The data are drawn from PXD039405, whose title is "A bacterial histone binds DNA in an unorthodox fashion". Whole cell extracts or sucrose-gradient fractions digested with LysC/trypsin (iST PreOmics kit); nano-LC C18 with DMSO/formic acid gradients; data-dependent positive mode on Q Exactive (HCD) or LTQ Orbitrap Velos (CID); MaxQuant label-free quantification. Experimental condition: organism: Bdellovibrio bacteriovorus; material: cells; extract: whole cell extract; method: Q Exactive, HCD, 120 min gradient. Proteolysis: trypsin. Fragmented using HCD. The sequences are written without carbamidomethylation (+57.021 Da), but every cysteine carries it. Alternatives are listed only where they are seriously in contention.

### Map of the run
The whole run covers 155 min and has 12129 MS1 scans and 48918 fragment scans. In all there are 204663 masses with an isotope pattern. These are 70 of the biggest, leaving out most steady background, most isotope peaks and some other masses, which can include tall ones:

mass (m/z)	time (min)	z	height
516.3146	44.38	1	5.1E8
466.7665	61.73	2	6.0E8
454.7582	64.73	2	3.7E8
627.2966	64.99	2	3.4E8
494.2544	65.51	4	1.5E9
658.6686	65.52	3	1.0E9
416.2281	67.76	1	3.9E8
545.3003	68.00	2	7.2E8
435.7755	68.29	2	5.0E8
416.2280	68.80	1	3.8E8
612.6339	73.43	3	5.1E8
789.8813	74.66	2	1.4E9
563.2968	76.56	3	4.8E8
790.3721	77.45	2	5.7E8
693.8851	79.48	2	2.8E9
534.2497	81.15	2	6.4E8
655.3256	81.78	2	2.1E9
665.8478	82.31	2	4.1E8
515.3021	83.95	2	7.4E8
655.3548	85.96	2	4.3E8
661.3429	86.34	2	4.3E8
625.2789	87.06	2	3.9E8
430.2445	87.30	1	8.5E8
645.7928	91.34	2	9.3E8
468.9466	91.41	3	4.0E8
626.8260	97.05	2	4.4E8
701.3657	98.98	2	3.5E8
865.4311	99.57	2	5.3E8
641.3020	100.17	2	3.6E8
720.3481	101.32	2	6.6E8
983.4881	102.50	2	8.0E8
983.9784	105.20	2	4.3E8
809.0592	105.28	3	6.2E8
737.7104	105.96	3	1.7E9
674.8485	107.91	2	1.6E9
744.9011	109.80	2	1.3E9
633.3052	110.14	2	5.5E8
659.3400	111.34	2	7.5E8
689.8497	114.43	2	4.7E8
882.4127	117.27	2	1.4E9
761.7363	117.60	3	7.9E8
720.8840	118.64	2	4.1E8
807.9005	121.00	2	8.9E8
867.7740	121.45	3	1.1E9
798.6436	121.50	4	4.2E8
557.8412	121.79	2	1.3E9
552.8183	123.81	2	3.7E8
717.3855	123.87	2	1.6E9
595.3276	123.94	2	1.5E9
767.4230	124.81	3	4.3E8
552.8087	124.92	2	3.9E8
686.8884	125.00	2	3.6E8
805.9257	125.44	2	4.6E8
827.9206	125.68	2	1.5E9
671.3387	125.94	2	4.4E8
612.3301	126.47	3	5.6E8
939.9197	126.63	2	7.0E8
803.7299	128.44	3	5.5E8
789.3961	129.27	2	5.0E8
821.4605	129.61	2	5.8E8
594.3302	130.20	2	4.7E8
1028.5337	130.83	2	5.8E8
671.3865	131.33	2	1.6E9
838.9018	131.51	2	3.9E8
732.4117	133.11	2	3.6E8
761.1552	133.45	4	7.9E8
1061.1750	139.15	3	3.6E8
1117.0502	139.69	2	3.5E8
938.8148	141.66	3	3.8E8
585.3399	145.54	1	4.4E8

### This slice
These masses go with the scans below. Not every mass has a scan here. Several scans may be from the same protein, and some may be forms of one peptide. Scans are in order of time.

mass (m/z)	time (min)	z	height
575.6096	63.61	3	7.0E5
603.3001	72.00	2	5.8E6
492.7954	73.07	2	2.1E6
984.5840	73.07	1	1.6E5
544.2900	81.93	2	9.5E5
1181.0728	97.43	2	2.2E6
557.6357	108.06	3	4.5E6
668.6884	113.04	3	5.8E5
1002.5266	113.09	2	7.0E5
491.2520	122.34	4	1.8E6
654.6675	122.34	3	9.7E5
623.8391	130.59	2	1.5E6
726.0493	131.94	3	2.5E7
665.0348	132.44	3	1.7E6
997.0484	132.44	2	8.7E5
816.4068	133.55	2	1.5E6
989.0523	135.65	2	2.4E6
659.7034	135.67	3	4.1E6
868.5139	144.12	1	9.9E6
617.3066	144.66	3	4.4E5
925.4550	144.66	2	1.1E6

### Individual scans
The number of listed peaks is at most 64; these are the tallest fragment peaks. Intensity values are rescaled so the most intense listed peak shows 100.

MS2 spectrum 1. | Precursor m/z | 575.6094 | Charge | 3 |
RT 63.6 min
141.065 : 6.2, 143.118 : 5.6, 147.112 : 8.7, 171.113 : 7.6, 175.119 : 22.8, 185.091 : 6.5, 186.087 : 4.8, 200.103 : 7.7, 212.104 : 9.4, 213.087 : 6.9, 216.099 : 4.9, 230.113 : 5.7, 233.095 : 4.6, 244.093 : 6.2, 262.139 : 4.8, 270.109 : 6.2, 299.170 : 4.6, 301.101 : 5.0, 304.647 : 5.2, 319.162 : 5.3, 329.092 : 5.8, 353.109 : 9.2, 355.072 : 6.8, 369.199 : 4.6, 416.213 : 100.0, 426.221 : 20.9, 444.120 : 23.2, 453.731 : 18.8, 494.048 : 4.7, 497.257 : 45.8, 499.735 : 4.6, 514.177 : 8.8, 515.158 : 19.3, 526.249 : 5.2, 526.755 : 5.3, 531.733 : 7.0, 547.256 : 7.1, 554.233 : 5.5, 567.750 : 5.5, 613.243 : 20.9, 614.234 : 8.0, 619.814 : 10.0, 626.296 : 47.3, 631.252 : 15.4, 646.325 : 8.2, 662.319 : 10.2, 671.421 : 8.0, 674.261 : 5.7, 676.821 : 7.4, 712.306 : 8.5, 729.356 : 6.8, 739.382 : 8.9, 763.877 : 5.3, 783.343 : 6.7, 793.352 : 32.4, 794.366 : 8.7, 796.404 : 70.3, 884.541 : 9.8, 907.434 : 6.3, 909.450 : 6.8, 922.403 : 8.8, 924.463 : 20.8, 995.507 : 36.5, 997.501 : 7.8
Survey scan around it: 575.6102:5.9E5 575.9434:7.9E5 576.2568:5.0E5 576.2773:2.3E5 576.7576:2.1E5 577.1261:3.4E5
Peptide matches:
1. QGCDAVVAQGLEAGGHR | 99%
What each peak is: y1 +R 175.119, y3 +GH 369.199, y4 +G 426.221, y5 +A 497.257, y6 +E 626.296, y7 +L 739.382, y8 +G 796.404, y9 +Q 924.463, y10 +A 995.507, b2 +QG 186.087, b6 631.252, y6-H2O++ 304.647, y9-NH3 907.434, y9-H2O++ 453.731, b3-NH3 329.092, b4-NH3 444.120, b5-NH3 515.158, b6-H2O 613.243, b7-H2O 712.306, b8-H2O 783.343, int. AV-CO 143.118, int. AV 171.113, int. AQ 200.103, int. VAQ 299.170
Likely interfering peptide: AGTEM(ox)VMPGDK [z=2] - y1 147.112, b3 230.113, y2 262.139, y3 319.162, y4 416.213, y5 547.256, y6 646.325, y7 793.352, y8 922.403

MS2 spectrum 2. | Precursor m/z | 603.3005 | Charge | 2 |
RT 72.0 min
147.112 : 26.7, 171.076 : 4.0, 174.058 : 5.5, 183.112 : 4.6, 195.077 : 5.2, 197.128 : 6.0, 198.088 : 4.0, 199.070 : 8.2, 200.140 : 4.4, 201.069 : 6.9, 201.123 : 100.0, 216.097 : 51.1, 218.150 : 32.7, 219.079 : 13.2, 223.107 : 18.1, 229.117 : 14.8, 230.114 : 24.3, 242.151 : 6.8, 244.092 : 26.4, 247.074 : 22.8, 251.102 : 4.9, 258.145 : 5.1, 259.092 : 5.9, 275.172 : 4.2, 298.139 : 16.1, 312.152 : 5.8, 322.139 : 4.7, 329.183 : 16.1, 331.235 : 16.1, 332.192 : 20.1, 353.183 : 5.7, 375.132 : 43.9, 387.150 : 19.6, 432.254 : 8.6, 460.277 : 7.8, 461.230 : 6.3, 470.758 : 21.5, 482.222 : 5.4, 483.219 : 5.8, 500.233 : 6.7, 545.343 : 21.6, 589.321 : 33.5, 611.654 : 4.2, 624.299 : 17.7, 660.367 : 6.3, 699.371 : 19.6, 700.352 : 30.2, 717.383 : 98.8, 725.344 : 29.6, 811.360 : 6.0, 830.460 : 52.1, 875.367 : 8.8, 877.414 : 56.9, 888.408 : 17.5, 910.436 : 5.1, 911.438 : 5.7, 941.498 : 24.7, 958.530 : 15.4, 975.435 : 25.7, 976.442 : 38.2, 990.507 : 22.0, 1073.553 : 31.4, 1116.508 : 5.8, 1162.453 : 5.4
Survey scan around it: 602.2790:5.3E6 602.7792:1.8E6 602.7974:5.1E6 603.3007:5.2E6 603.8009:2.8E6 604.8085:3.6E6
Peptide matches:
1. TNLCGDISVAR | 98%
What each peak is: y4 432.254, y5 +I 545.343, y6 +D 660.367, y7 +G 717.383, y8 +C 877.414, y9 +L 990.507, b2 +TN 216.097, b3 +L 329.183, y7-H2O 699.371, y7-NH3 700.352, b2-H2O 198.088, b2-NH3 199.070, b3-NH3 312.152, int. SVA 258.145
Likely interfering peptide: MDQLQEEIAK [z=2] - y1 147.112, y2 218.150, b2 247.074, y3 331.235, b3 375.132, y4 460.277, y5 589.321, y7 830.460, y9 1073.553

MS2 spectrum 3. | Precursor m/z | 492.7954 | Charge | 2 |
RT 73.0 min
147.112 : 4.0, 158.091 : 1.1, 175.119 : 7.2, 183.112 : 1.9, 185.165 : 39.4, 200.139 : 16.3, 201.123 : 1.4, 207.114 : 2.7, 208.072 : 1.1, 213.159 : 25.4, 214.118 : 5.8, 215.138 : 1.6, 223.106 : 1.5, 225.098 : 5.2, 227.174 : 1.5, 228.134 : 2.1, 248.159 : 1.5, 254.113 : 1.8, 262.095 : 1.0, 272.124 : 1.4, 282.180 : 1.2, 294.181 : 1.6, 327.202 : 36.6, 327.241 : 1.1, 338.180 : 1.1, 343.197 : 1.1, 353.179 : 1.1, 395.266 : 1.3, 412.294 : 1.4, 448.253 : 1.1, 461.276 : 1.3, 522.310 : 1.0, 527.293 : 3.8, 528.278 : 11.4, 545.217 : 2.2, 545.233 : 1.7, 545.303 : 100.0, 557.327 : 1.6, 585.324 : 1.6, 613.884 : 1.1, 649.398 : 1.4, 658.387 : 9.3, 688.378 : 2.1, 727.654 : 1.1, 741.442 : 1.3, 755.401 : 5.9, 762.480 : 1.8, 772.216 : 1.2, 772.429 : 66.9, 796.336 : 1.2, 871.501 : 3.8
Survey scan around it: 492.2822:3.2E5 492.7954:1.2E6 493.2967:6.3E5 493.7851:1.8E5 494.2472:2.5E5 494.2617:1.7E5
Peptide matches:
1. LVNIPSSVR | 90%
2. IVNIPSSVR | 10%
I/L variants: identical fragment masses.
What each peak is for the leading candidate: y1 +R 175.119, y4 +SSV 448.253, y5 +P 545.303, y6 +I 658.387, y7 +N 772.429, y8 +V 871.501, b2 +LV 213.159, b3 +N 327.202, y1-NH3 158.091, y5-H2O 527.293, y5-NH3 528.278, y7-NH3 755.401, a2 185.165, int. NI-CO 200.139, int. VN 214.118, int. NI 228.134, int. PSS-H2O 254.113, int. PSS 272.124

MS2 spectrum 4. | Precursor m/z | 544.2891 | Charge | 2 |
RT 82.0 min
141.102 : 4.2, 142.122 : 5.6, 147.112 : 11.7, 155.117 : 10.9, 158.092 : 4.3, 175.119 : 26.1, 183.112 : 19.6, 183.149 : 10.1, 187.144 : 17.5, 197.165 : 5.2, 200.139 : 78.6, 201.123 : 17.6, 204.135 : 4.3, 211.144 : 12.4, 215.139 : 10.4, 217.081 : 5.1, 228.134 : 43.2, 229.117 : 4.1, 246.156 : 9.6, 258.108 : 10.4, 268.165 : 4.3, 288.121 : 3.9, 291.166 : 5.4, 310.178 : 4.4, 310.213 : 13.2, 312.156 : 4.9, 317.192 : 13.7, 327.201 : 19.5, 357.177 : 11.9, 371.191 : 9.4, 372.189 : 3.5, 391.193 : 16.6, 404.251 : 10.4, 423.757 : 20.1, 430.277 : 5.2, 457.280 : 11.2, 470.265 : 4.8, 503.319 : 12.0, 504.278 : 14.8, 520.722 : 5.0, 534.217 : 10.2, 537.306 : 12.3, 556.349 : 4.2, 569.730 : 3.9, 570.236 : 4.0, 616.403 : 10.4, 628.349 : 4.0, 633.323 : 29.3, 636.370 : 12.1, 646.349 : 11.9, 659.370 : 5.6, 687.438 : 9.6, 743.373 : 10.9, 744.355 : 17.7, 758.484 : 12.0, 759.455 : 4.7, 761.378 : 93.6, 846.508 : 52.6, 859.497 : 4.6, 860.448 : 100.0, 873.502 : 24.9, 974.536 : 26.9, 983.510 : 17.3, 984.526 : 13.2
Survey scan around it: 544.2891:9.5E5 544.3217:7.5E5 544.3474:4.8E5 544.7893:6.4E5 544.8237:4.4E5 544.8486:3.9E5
Peptide matches:
1. NLVQEISER | 99%
What each peak is: y1 +R 175.119, y3 +SE 391.193, y4 +I 504.278, y5 +E 633.323, y6 +Q 761.378, y7 +V 860.448, b2 +NL 228.134, b3 +V 327.201, y1-NH3 158.092, y6-H2O 743.373, y6-NH3 744.355, y6-H2O++ 372.189, b3-NH3 310.178, a2 200.139, int. IS-H2O 183.112, int. IS 201.123, int. SE 217.081, int. QE 258.108, int. VQE 357.177, int. QEI 371.191, int. LVQE 470.265
Likely interfering peptide: ITDAALVSAVK [z=2] - y1 147.112, b2 215.139, y4 404.251, y5 503.319, y6 616.403, y7 687.438, y9 873.502

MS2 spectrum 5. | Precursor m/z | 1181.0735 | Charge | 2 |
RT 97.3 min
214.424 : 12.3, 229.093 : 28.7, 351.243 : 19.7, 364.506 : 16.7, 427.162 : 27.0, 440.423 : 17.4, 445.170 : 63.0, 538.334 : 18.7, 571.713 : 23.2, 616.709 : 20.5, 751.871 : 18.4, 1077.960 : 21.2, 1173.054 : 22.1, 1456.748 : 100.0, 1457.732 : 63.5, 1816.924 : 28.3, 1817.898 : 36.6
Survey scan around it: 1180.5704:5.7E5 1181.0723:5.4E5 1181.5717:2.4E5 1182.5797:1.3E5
Peptide matches: unidentified

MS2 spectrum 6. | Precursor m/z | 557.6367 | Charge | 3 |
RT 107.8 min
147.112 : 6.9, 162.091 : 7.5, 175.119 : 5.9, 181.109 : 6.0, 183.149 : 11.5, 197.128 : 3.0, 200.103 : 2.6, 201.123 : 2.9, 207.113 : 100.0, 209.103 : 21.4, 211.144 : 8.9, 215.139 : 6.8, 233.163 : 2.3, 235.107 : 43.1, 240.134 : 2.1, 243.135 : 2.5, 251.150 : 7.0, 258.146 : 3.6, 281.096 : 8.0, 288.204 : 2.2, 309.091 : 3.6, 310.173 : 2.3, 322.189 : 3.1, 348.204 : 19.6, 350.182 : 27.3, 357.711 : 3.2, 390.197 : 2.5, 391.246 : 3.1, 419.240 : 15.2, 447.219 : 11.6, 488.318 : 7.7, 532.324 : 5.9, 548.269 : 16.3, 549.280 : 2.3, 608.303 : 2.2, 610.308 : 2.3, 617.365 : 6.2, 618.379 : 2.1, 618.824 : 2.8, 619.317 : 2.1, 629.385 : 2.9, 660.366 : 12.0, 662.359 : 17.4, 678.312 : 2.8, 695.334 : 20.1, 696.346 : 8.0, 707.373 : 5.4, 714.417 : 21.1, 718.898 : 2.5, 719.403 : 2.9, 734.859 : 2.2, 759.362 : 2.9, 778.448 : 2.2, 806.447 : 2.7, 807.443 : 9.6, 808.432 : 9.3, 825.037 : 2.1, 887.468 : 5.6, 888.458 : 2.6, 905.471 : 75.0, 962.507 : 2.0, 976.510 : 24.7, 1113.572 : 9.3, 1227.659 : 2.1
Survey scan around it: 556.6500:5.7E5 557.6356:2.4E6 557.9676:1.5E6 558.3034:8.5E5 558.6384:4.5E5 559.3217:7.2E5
Peptide matches:
1. SFIPLHAPIFTGNEK | 99%
What each peak is: y1 +K 147.112, y3 +NE 390.197, y4 +G 447.219, y5 +T 548.269, y6 +F 695.334, y8 +PI 905.471, y9 +A 976.510, y10 +H 1113.572, y12++ +PL 662.359, y13++ +I 718.898, b2 +SF 235.107, y2-H2O 258.146, y6-NH3 678.312, y8-H2O 887.468, a2 207.113, int. HA-CO 181.109, int. IP-CO 183.149, int. HA 209.103, int. IP 211.144, int. LH 251.150, int. LHA 322.189, int. PLH 348.204, int. PLHA 419.240, y13++ 13C 719.403

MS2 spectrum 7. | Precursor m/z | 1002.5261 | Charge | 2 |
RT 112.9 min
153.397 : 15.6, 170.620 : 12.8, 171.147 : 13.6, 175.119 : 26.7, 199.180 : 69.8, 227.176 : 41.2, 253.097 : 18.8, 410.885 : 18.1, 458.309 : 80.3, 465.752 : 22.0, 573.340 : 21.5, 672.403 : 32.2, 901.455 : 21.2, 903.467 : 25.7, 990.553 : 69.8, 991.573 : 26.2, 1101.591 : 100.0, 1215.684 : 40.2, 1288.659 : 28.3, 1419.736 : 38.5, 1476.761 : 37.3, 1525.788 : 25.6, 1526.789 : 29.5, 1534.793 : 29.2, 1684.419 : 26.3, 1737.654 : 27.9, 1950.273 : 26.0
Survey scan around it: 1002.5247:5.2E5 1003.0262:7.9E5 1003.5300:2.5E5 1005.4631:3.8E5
Peptide matches:
1. IITSGGGGM(ox)LVTNDVDLGIR | 90%
What each peak is: y1 +R 175.119, y4 +LGI 458.309, y5 +D 573.340, y6 +V 672.403, y10 1101.591, b2 +II 227.176, b10 903.467, a2 199.180

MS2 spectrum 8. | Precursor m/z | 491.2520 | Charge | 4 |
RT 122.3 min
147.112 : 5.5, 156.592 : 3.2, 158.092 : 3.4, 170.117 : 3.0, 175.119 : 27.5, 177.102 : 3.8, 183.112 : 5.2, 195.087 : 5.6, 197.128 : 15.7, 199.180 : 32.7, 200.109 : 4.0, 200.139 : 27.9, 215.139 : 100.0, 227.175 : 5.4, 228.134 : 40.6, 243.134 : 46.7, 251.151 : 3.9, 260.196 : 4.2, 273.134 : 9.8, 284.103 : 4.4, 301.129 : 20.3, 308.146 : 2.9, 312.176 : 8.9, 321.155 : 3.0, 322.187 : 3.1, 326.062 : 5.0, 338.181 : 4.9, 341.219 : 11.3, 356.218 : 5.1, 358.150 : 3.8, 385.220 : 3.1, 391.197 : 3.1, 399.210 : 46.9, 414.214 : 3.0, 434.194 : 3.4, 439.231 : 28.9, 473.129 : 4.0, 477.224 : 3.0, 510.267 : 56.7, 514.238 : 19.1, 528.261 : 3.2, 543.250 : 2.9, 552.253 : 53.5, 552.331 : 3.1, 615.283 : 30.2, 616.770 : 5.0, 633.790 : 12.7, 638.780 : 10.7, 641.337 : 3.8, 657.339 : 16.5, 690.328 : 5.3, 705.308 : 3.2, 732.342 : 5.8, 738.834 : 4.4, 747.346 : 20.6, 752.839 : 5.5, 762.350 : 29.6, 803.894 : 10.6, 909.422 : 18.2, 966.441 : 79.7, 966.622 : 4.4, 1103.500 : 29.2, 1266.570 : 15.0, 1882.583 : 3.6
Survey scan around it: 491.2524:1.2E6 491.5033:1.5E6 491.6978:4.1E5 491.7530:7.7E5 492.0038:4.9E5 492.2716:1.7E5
Peptide matches:
1. LELLNIYHGFFTDSHR | 99%
What each peak is: y1 +R 175.119, y2 +H 312.176, y2++ 156.592, y3 +S 399.210, y3++ 200.109, y4 +D 514.238, y5 +T 615.283, y5++ 308.146, y6 +F 762.350, y7 +F 909.422, y8 +G 966.441, y9 +H 1103.500, y9++ 552.253, y10 +Y 1266.570, y10++ 633.790, y11++ +I 690.328, y12++ +N 747.346, y13++ +L 803.894, b2 +LE 243.134, b3 +L 356.218, y1-NH3 158.092, y9-H2O++ 543.250, y12-NH3++ 738.834, a2 215.139, int. HG 195.087, int. LL-CO 199.180, int. LN-CO 200.139, int. LL 227.175, int. LN 228.134, int. YH-CO 273.134, int. YH 301.129, int. LLN 341.219, int. YHG 358.150, int. NIY 391.197, int. IYH 414.214

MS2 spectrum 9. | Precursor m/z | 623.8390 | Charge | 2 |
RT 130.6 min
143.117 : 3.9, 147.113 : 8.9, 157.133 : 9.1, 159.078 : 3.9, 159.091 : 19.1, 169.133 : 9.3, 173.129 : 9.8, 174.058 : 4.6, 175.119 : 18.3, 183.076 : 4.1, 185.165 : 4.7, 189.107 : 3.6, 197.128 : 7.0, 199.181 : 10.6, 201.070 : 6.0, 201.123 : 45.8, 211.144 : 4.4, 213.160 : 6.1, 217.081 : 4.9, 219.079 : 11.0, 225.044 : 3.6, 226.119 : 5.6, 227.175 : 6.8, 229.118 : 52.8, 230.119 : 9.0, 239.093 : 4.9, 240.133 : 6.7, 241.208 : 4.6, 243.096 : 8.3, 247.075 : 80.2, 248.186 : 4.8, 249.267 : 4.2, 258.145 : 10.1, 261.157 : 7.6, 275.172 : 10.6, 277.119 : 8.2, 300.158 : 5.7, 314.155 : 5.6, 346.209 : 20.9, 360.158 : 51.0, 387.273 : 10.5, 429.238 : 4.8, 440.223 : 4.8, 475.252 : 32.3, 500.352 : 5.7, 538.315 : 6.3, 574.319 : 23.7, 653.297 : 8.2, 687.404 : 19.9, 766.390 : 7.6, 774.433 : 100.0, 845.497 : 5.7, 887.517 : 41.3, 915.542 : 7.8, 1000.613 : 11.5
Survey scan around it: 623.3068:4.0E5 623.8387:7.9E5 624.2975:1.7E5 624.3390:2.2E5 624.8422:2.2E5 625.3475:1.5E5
Peptide matches:
1. MDLLSLVEAQK | 99%
What each peak is: y1 +K 147.113, y2 +Q 275.172, y3 +A 346.209, y4 +E 475.252, y5 +V 574.319, y6 +L 687.404, y7 +S 774.433, y8 +L 887.517, y9 +L 1000.613, b2 +MD 247.075, b3 +L 360.158, y2-NH3 258.145, a2 219.079, int. LS-CO 173.129, int. LV-CO 185.165, int. LL-CO 199.181, int. LS 201.123, int. LV 213.160, int. LL 227.175, int. DL 229.118, int. DLLS 429.238, int. DL 13C 230.119

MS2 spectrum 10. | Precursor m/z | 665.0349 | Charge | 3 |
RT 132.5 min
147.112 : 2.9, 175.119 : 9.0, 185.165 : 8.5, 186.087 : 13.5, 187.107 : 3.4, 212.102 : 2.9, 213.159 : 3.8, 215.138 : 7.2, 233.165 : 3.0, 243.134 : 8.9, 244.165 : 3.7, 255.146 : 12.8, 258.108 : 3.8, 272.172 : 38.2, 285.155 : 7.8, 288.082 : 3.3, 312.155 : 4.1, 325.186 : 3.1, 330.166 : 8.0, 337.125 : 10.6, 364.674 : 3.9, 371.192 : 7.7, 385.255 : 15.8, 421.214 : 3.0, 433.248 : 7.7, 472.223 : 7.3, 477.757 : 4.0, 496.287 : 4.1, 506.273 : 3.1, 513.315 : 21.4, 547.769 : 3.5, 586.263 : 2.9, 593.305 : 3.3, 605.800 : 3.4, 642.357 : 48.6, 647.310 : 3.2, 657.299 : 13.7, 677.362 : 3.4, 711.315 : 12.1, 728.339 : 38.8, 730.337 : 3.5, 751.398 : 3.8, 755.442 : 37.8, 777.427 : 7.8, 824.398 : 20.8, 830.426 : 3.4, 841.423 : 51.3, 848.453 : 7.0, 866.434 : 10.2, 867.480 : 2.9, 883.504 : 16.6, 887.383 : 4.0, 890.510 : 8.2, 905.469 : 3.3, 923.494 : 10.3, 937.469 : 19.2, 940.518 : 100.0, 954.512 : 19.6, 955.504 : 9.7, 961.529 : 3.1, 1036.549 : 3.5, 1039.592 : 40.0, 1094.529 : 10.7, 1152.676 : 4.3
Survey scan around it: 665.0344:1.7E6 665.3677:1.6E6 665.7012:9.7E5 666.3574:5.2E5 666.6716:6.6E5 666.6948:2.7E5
Peptide matches:
1. M(ox)PNLNAALIVGQLEQLPR | 99%
What each peak is: y1 +R 175.119, y2 +P 272.172, y3 +L 385.255, y4 +Q 513.315, y5 +E 642.357, y6 +L 755.442, y7 +Q 883.504, y8 +G 940.518, y9 +V 1039.592, y10 +I 1152.676, b4 472.223, b5 +N 586.263, b6 +A 657.299, b7 +A 728.339, b8 +L 841.423, b9 +I 954.512, y2-NH3 255.146, y4-NH3 496.287, y7-H2O++ 433.248, y8-NH3 923.494, b6-CH4SO 593.305, b7-NH3 711.315, b8-CH4SO 777.427, b8-NH3 824.398, b9-CH4SO 890.510, b10-NH3 1036.549, int. IV-CO 185.165, int. NA 186.087, int. PN 212.102, int. IV 213.159, int. LE-CO 215.138, int. LE 243.134, int. EQ 258.108, int. VGQ 285.155, int. PNL 325.186, int. QLE 371.192

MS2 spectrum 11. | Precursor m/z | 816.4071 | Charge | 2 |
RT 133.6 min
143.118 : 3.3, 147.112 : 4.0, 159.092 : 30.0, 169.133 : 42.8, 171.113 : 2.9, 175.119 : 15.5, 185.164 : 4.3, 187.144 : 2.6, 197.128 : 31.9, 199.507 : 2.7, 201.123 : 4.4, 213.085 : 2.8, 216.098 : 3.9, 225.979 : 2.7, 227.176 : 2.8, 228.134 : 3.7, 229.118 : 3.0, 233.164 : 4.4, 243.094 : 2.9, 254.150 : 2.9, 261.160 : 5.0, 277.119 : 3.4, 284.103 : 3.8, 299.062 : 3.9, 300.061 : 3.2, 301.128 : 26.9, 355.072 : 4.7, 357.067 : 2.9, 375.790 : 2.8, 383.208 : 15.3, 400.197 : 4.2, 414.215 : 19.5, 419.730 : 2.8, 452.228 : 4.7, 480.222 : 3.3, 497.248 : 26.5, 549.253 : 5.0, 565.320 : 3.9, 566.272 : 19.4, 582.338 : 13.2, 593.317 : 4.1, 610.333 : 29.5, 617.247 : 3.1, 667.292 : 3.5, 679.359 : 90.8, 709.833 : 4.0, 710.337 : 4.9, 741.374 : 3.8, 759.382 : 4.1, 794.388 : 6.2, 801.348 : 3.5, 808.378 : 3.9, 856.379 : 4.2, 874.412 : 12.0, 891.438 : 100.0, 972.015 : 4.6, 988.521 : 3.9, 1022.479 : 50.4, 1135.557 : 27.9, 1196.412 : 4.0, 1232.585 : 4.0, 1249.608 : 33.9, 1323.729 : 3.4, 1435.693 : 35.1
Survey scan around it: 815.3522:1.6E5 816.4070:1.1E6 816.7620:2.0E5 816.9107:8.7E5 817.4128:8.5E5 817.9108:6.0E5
Peptide matches:
1. PVWNLMPDLPMYR | 99%
What each peak is: y1 +R 175.119, y4 +PMY 566.272, y5 +L 679.359, y6 +D 794.388, y7 +P 891.438, y8 +M 1022.479, y9 +L 1135.557, y10 +N 1249.608, y11 +W 1435.693, b2 +PV 197.128, b3 +W 383.208, b4 +N 497.248, b5 +L 610.333, b6 +M 741.374, y4-NH3 549.253, y7-NH3 874.412, y10-NH3 1232.585, y11-NH3++ 709.833, b4-NH3 480.222, a2 169.133, a5 582.338, int. DL-CO 201.123, int. PD 213.085, int. NL 228.134, int. DL 229.118, int. WN 301.128, int. VWN 400.197, int. WNL 414.215, W immonium 159.092, y11-NH3++ 13C 710.337

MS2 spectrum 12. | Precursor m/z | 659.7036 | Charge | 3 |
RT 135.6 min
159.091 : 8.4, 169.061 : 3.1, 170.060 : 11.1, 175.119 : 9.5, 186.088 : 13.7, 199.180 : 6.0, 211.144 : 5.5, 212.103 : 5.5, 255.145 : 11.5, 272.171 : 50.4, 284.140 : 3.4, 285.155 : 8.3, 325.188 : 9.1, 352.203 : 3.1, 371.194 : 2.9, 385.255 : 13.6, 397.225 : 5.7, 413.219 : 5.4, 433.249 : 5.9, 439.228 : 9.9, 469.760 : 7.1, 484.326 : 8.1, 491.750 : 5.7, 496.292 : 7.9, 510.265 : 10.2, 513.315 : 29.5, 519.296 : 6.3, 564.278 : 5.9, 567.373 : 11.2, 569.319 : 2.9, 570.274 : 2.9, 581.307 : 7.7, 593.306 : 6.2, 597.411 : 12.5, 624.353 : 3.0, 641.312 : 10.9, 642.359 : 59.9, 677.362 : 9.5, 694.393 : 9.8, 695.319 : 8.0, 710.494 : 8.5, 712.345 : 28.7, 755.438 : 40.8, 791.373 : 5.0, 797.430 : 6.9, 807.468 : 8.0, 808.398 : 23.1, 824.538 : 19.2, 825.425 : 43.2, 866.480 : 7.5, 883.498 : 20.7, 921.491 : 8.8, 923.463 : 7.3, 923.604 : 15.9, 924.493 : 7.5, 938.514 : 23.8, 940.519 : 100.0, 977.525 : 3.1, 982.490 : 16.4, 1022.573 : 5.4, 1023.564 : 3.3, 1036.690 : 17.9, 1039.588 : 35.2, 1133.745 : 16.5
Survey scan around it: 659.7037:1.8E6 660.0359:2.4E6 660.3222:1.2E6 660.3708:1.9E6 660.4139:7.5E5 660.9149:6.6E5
Against scan 10, the neutral mass is about 15.99 Da lighter. The peaks in common include scan 10's y2, y3, y4, y5, y6, y7, y8 and y9. Shifted by that mass: that scan's b5 to 570.274, b6 to 641.312, b7 to 712.345, b8 to 825.425, b9 to 938.514.
Peptide matches:
1. MPNLNAALIVGQLEQLPR | 99%
What each peak is: y1 +R 175.119, y2 +P 272.171, y3 +L 385.255, y4 +Q 513.315, y5 +E 642.359, y6 +L 755.438, y7 +Q 883.498, y8 +G 940.519, y9 +V 1039.588, b5 570.274, b6 +A 641.312, b7 +A 712.345, b8 +L 825.425, b9 +I 938.514, y2-NH3 255.145, y4-NH3 496.292, y5-H2O 624.353, y7-NH3 866.480, y7-H2O++ 433.249, y9-NH3 1022.573, b7-NH3 695.319, b8-NH3 808.398, b9-NH3 921.491, a8 797.430, int. NA 186.088, int. LP 211.144, int. PN 212.103, int. VGQ 285.155, int. PNL 325.188, int. QLE 371.194, int. PNLN 439.228, int. PNLNA 510.265, int. PNLNAA 581.307

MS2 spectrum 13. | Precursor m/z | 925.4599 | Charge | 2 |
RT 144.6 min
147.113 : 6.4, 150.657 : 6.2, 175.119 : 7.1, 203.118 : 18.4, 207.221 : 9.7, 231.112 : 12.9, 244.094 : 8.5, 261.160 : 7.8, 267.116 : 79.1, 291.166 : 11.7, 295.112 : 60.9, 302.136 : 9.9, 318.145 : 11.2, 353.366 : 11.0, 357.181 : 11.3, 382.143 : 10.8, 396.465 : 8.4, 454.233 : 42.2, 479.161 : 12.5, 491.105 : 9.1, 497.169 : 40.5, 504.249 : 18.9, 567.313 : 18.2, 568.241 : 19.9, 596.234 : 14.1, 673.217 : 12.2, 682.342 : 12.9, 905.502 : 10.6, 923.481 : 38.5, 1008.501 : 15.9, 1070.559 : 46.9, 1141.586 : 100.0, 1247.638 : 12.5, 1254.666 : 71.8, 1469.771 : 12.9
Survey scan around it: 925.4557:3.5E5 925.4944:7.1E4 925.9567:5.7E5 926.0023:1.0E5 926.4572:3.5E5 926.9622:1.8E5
Peptide matches:
1. M(ox)FSDVIAFIQDLYGSK | 99%
What each peak is: y1 +K 147.113, y3 +GS 291.166, y4 +Y 454.233, y5 +L 567.313, y6 +D 682.342, y8 +IQ 923.481, y9 +F 1070.559, y10 +A 1141.586, y11 +I 1254.666, b2 +M(ox)F 295.112, b3 +S 382.143, b4 +D 497.169, b5 +V 596.234, b2-CH4SO 231.112, b3-CH4SO 318.145, b4-H2O 479.161, a2 267.116, a5 568.241, int. QD 244.094, int. FI 261.160, int. SDV 302.136

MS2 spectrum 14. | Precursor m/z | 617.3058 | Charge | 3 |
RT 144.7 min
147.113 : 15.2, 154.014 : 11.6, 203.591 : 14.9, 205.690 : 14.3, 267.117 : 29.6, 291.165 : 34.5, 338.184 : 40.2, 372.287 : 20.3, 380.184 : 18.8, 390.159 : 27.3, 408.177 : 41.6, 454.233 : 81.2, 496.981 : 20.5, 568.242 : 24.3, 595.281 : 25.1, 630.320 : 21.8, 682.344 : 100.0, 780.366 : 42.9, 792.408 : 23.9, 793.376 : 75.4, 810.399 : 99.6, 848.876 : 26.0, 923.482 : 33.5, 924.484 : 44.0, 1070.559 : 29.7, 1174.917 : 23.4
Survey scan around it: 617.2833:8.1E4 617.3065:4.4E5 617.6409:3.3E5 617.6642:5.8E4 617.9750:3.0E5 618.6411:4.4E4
The same neutral mass as scan 13, in a different charge state and at about the same time. Shared peaks include scan 13's y1, y3, y4, y6, y8 and y9.
Peptide matches:
1. M(ox)FSDVIAFIQDLYGSK | 90%
What each peak is: y1 +K 147.113, y3 +GS 291.165, y4 +Y 454.233, y6 +DL 682.344, y7 +Q 810.399, y8 +I 923.482, y9 +F 1070.559, b7 780.366, y7-NH3 793.376, a2 267.117

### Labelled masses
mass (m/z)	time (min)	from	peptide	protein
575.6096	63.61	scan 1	QGCDAVVAQGLEAGGHR	Nitronate monooxygenase (Q6MQA5)
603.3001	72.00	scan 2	TNLCGDISVAR	GDP-perosamine synthase (Q6MMF4)
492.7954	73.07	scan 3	LVNIPSSVR	GDP-perosamine synthase (Q6MMF4)
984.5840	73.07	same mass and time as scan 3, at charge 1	LVNIPSSVR	GDP-perosamine synthase (Q6MMF4)
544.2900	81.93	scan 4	NLVQEISER	Nitronate monooxygenase (Q6MQA5)
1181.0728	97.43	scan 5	unknown	-
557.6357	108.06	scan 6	SFIPLHAPIFTGNEK	GDP-perosamine synthase (Q6MMF4)
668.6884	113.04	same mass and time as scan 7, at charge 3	IITSGGGGM(ox)LVTNDVDLGIR	GDP-perosamine synthase (Q6MMF4)
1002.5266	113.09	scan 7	IITSGGGGM(ox)LVTNDVDLGIR	GDP-perosamine synthase (Q6MMF4)
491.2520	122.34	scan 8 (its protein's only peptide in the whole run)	LELLNIYHGFFTDSHR	polC (rests on one peptide)
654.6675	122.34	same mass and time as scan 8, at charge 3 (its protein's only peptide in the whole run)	LELLNIYHGFFTDSHR	polC (rests on one peptide)
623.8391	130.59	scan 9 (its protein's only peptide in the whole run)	MDLLSLVEAQK	Uncharacterized protein (Q6MPR0) (rests on one peptide)
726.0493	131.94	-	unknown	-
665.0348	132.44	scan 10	M(ox)PNLNAALIVGQLEQLPR	GDP-perosamine synthase (Q6MMF4)
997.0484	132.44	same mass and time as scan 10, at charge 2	M(ox)PNLNAALIVGQLEQLPR	GDP-perosamine synthase (Q6MMF4)
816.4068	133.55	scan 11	PVWNLMPDLPMYR	GDP-perosamine synthase (Q6MMF4)
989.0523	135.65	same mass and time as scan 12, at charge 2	MPNLNAALIVGQLEQLPR	GDP-perosamine synthase (Q6MMF4)
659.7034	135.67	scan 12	MPNLNAALIVGQLEQLPR	GDP-perosamine synthase (Q6MMF4)
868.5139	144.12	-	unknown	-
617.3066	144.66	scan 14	M(ox)FSDVIAFIQDLYGSK	GDP-perosamine synthase (Q6MMF4)
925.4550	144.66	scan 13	M(ox)FSDVIAFIQDLYGSK	GDP-perosamine synthase (Q6MMF4)

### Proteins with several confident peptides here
- Scans 1 and 4: 2 peptides of Nitronate monooxygenase (Bd0573, Q6MQA5). These scans cover residues 164-180 and 195-203 of its 341 residues.
- Scans 2, 3, 6, 7, 10, 11, 12, 13 and 14: 7 peptides of GDP-perosamine synthase (Bd1679, Q6MMF4). These scans cover residues 1-31, 215-234, 261-278, 341-364 and 370-378 of its 382 residues.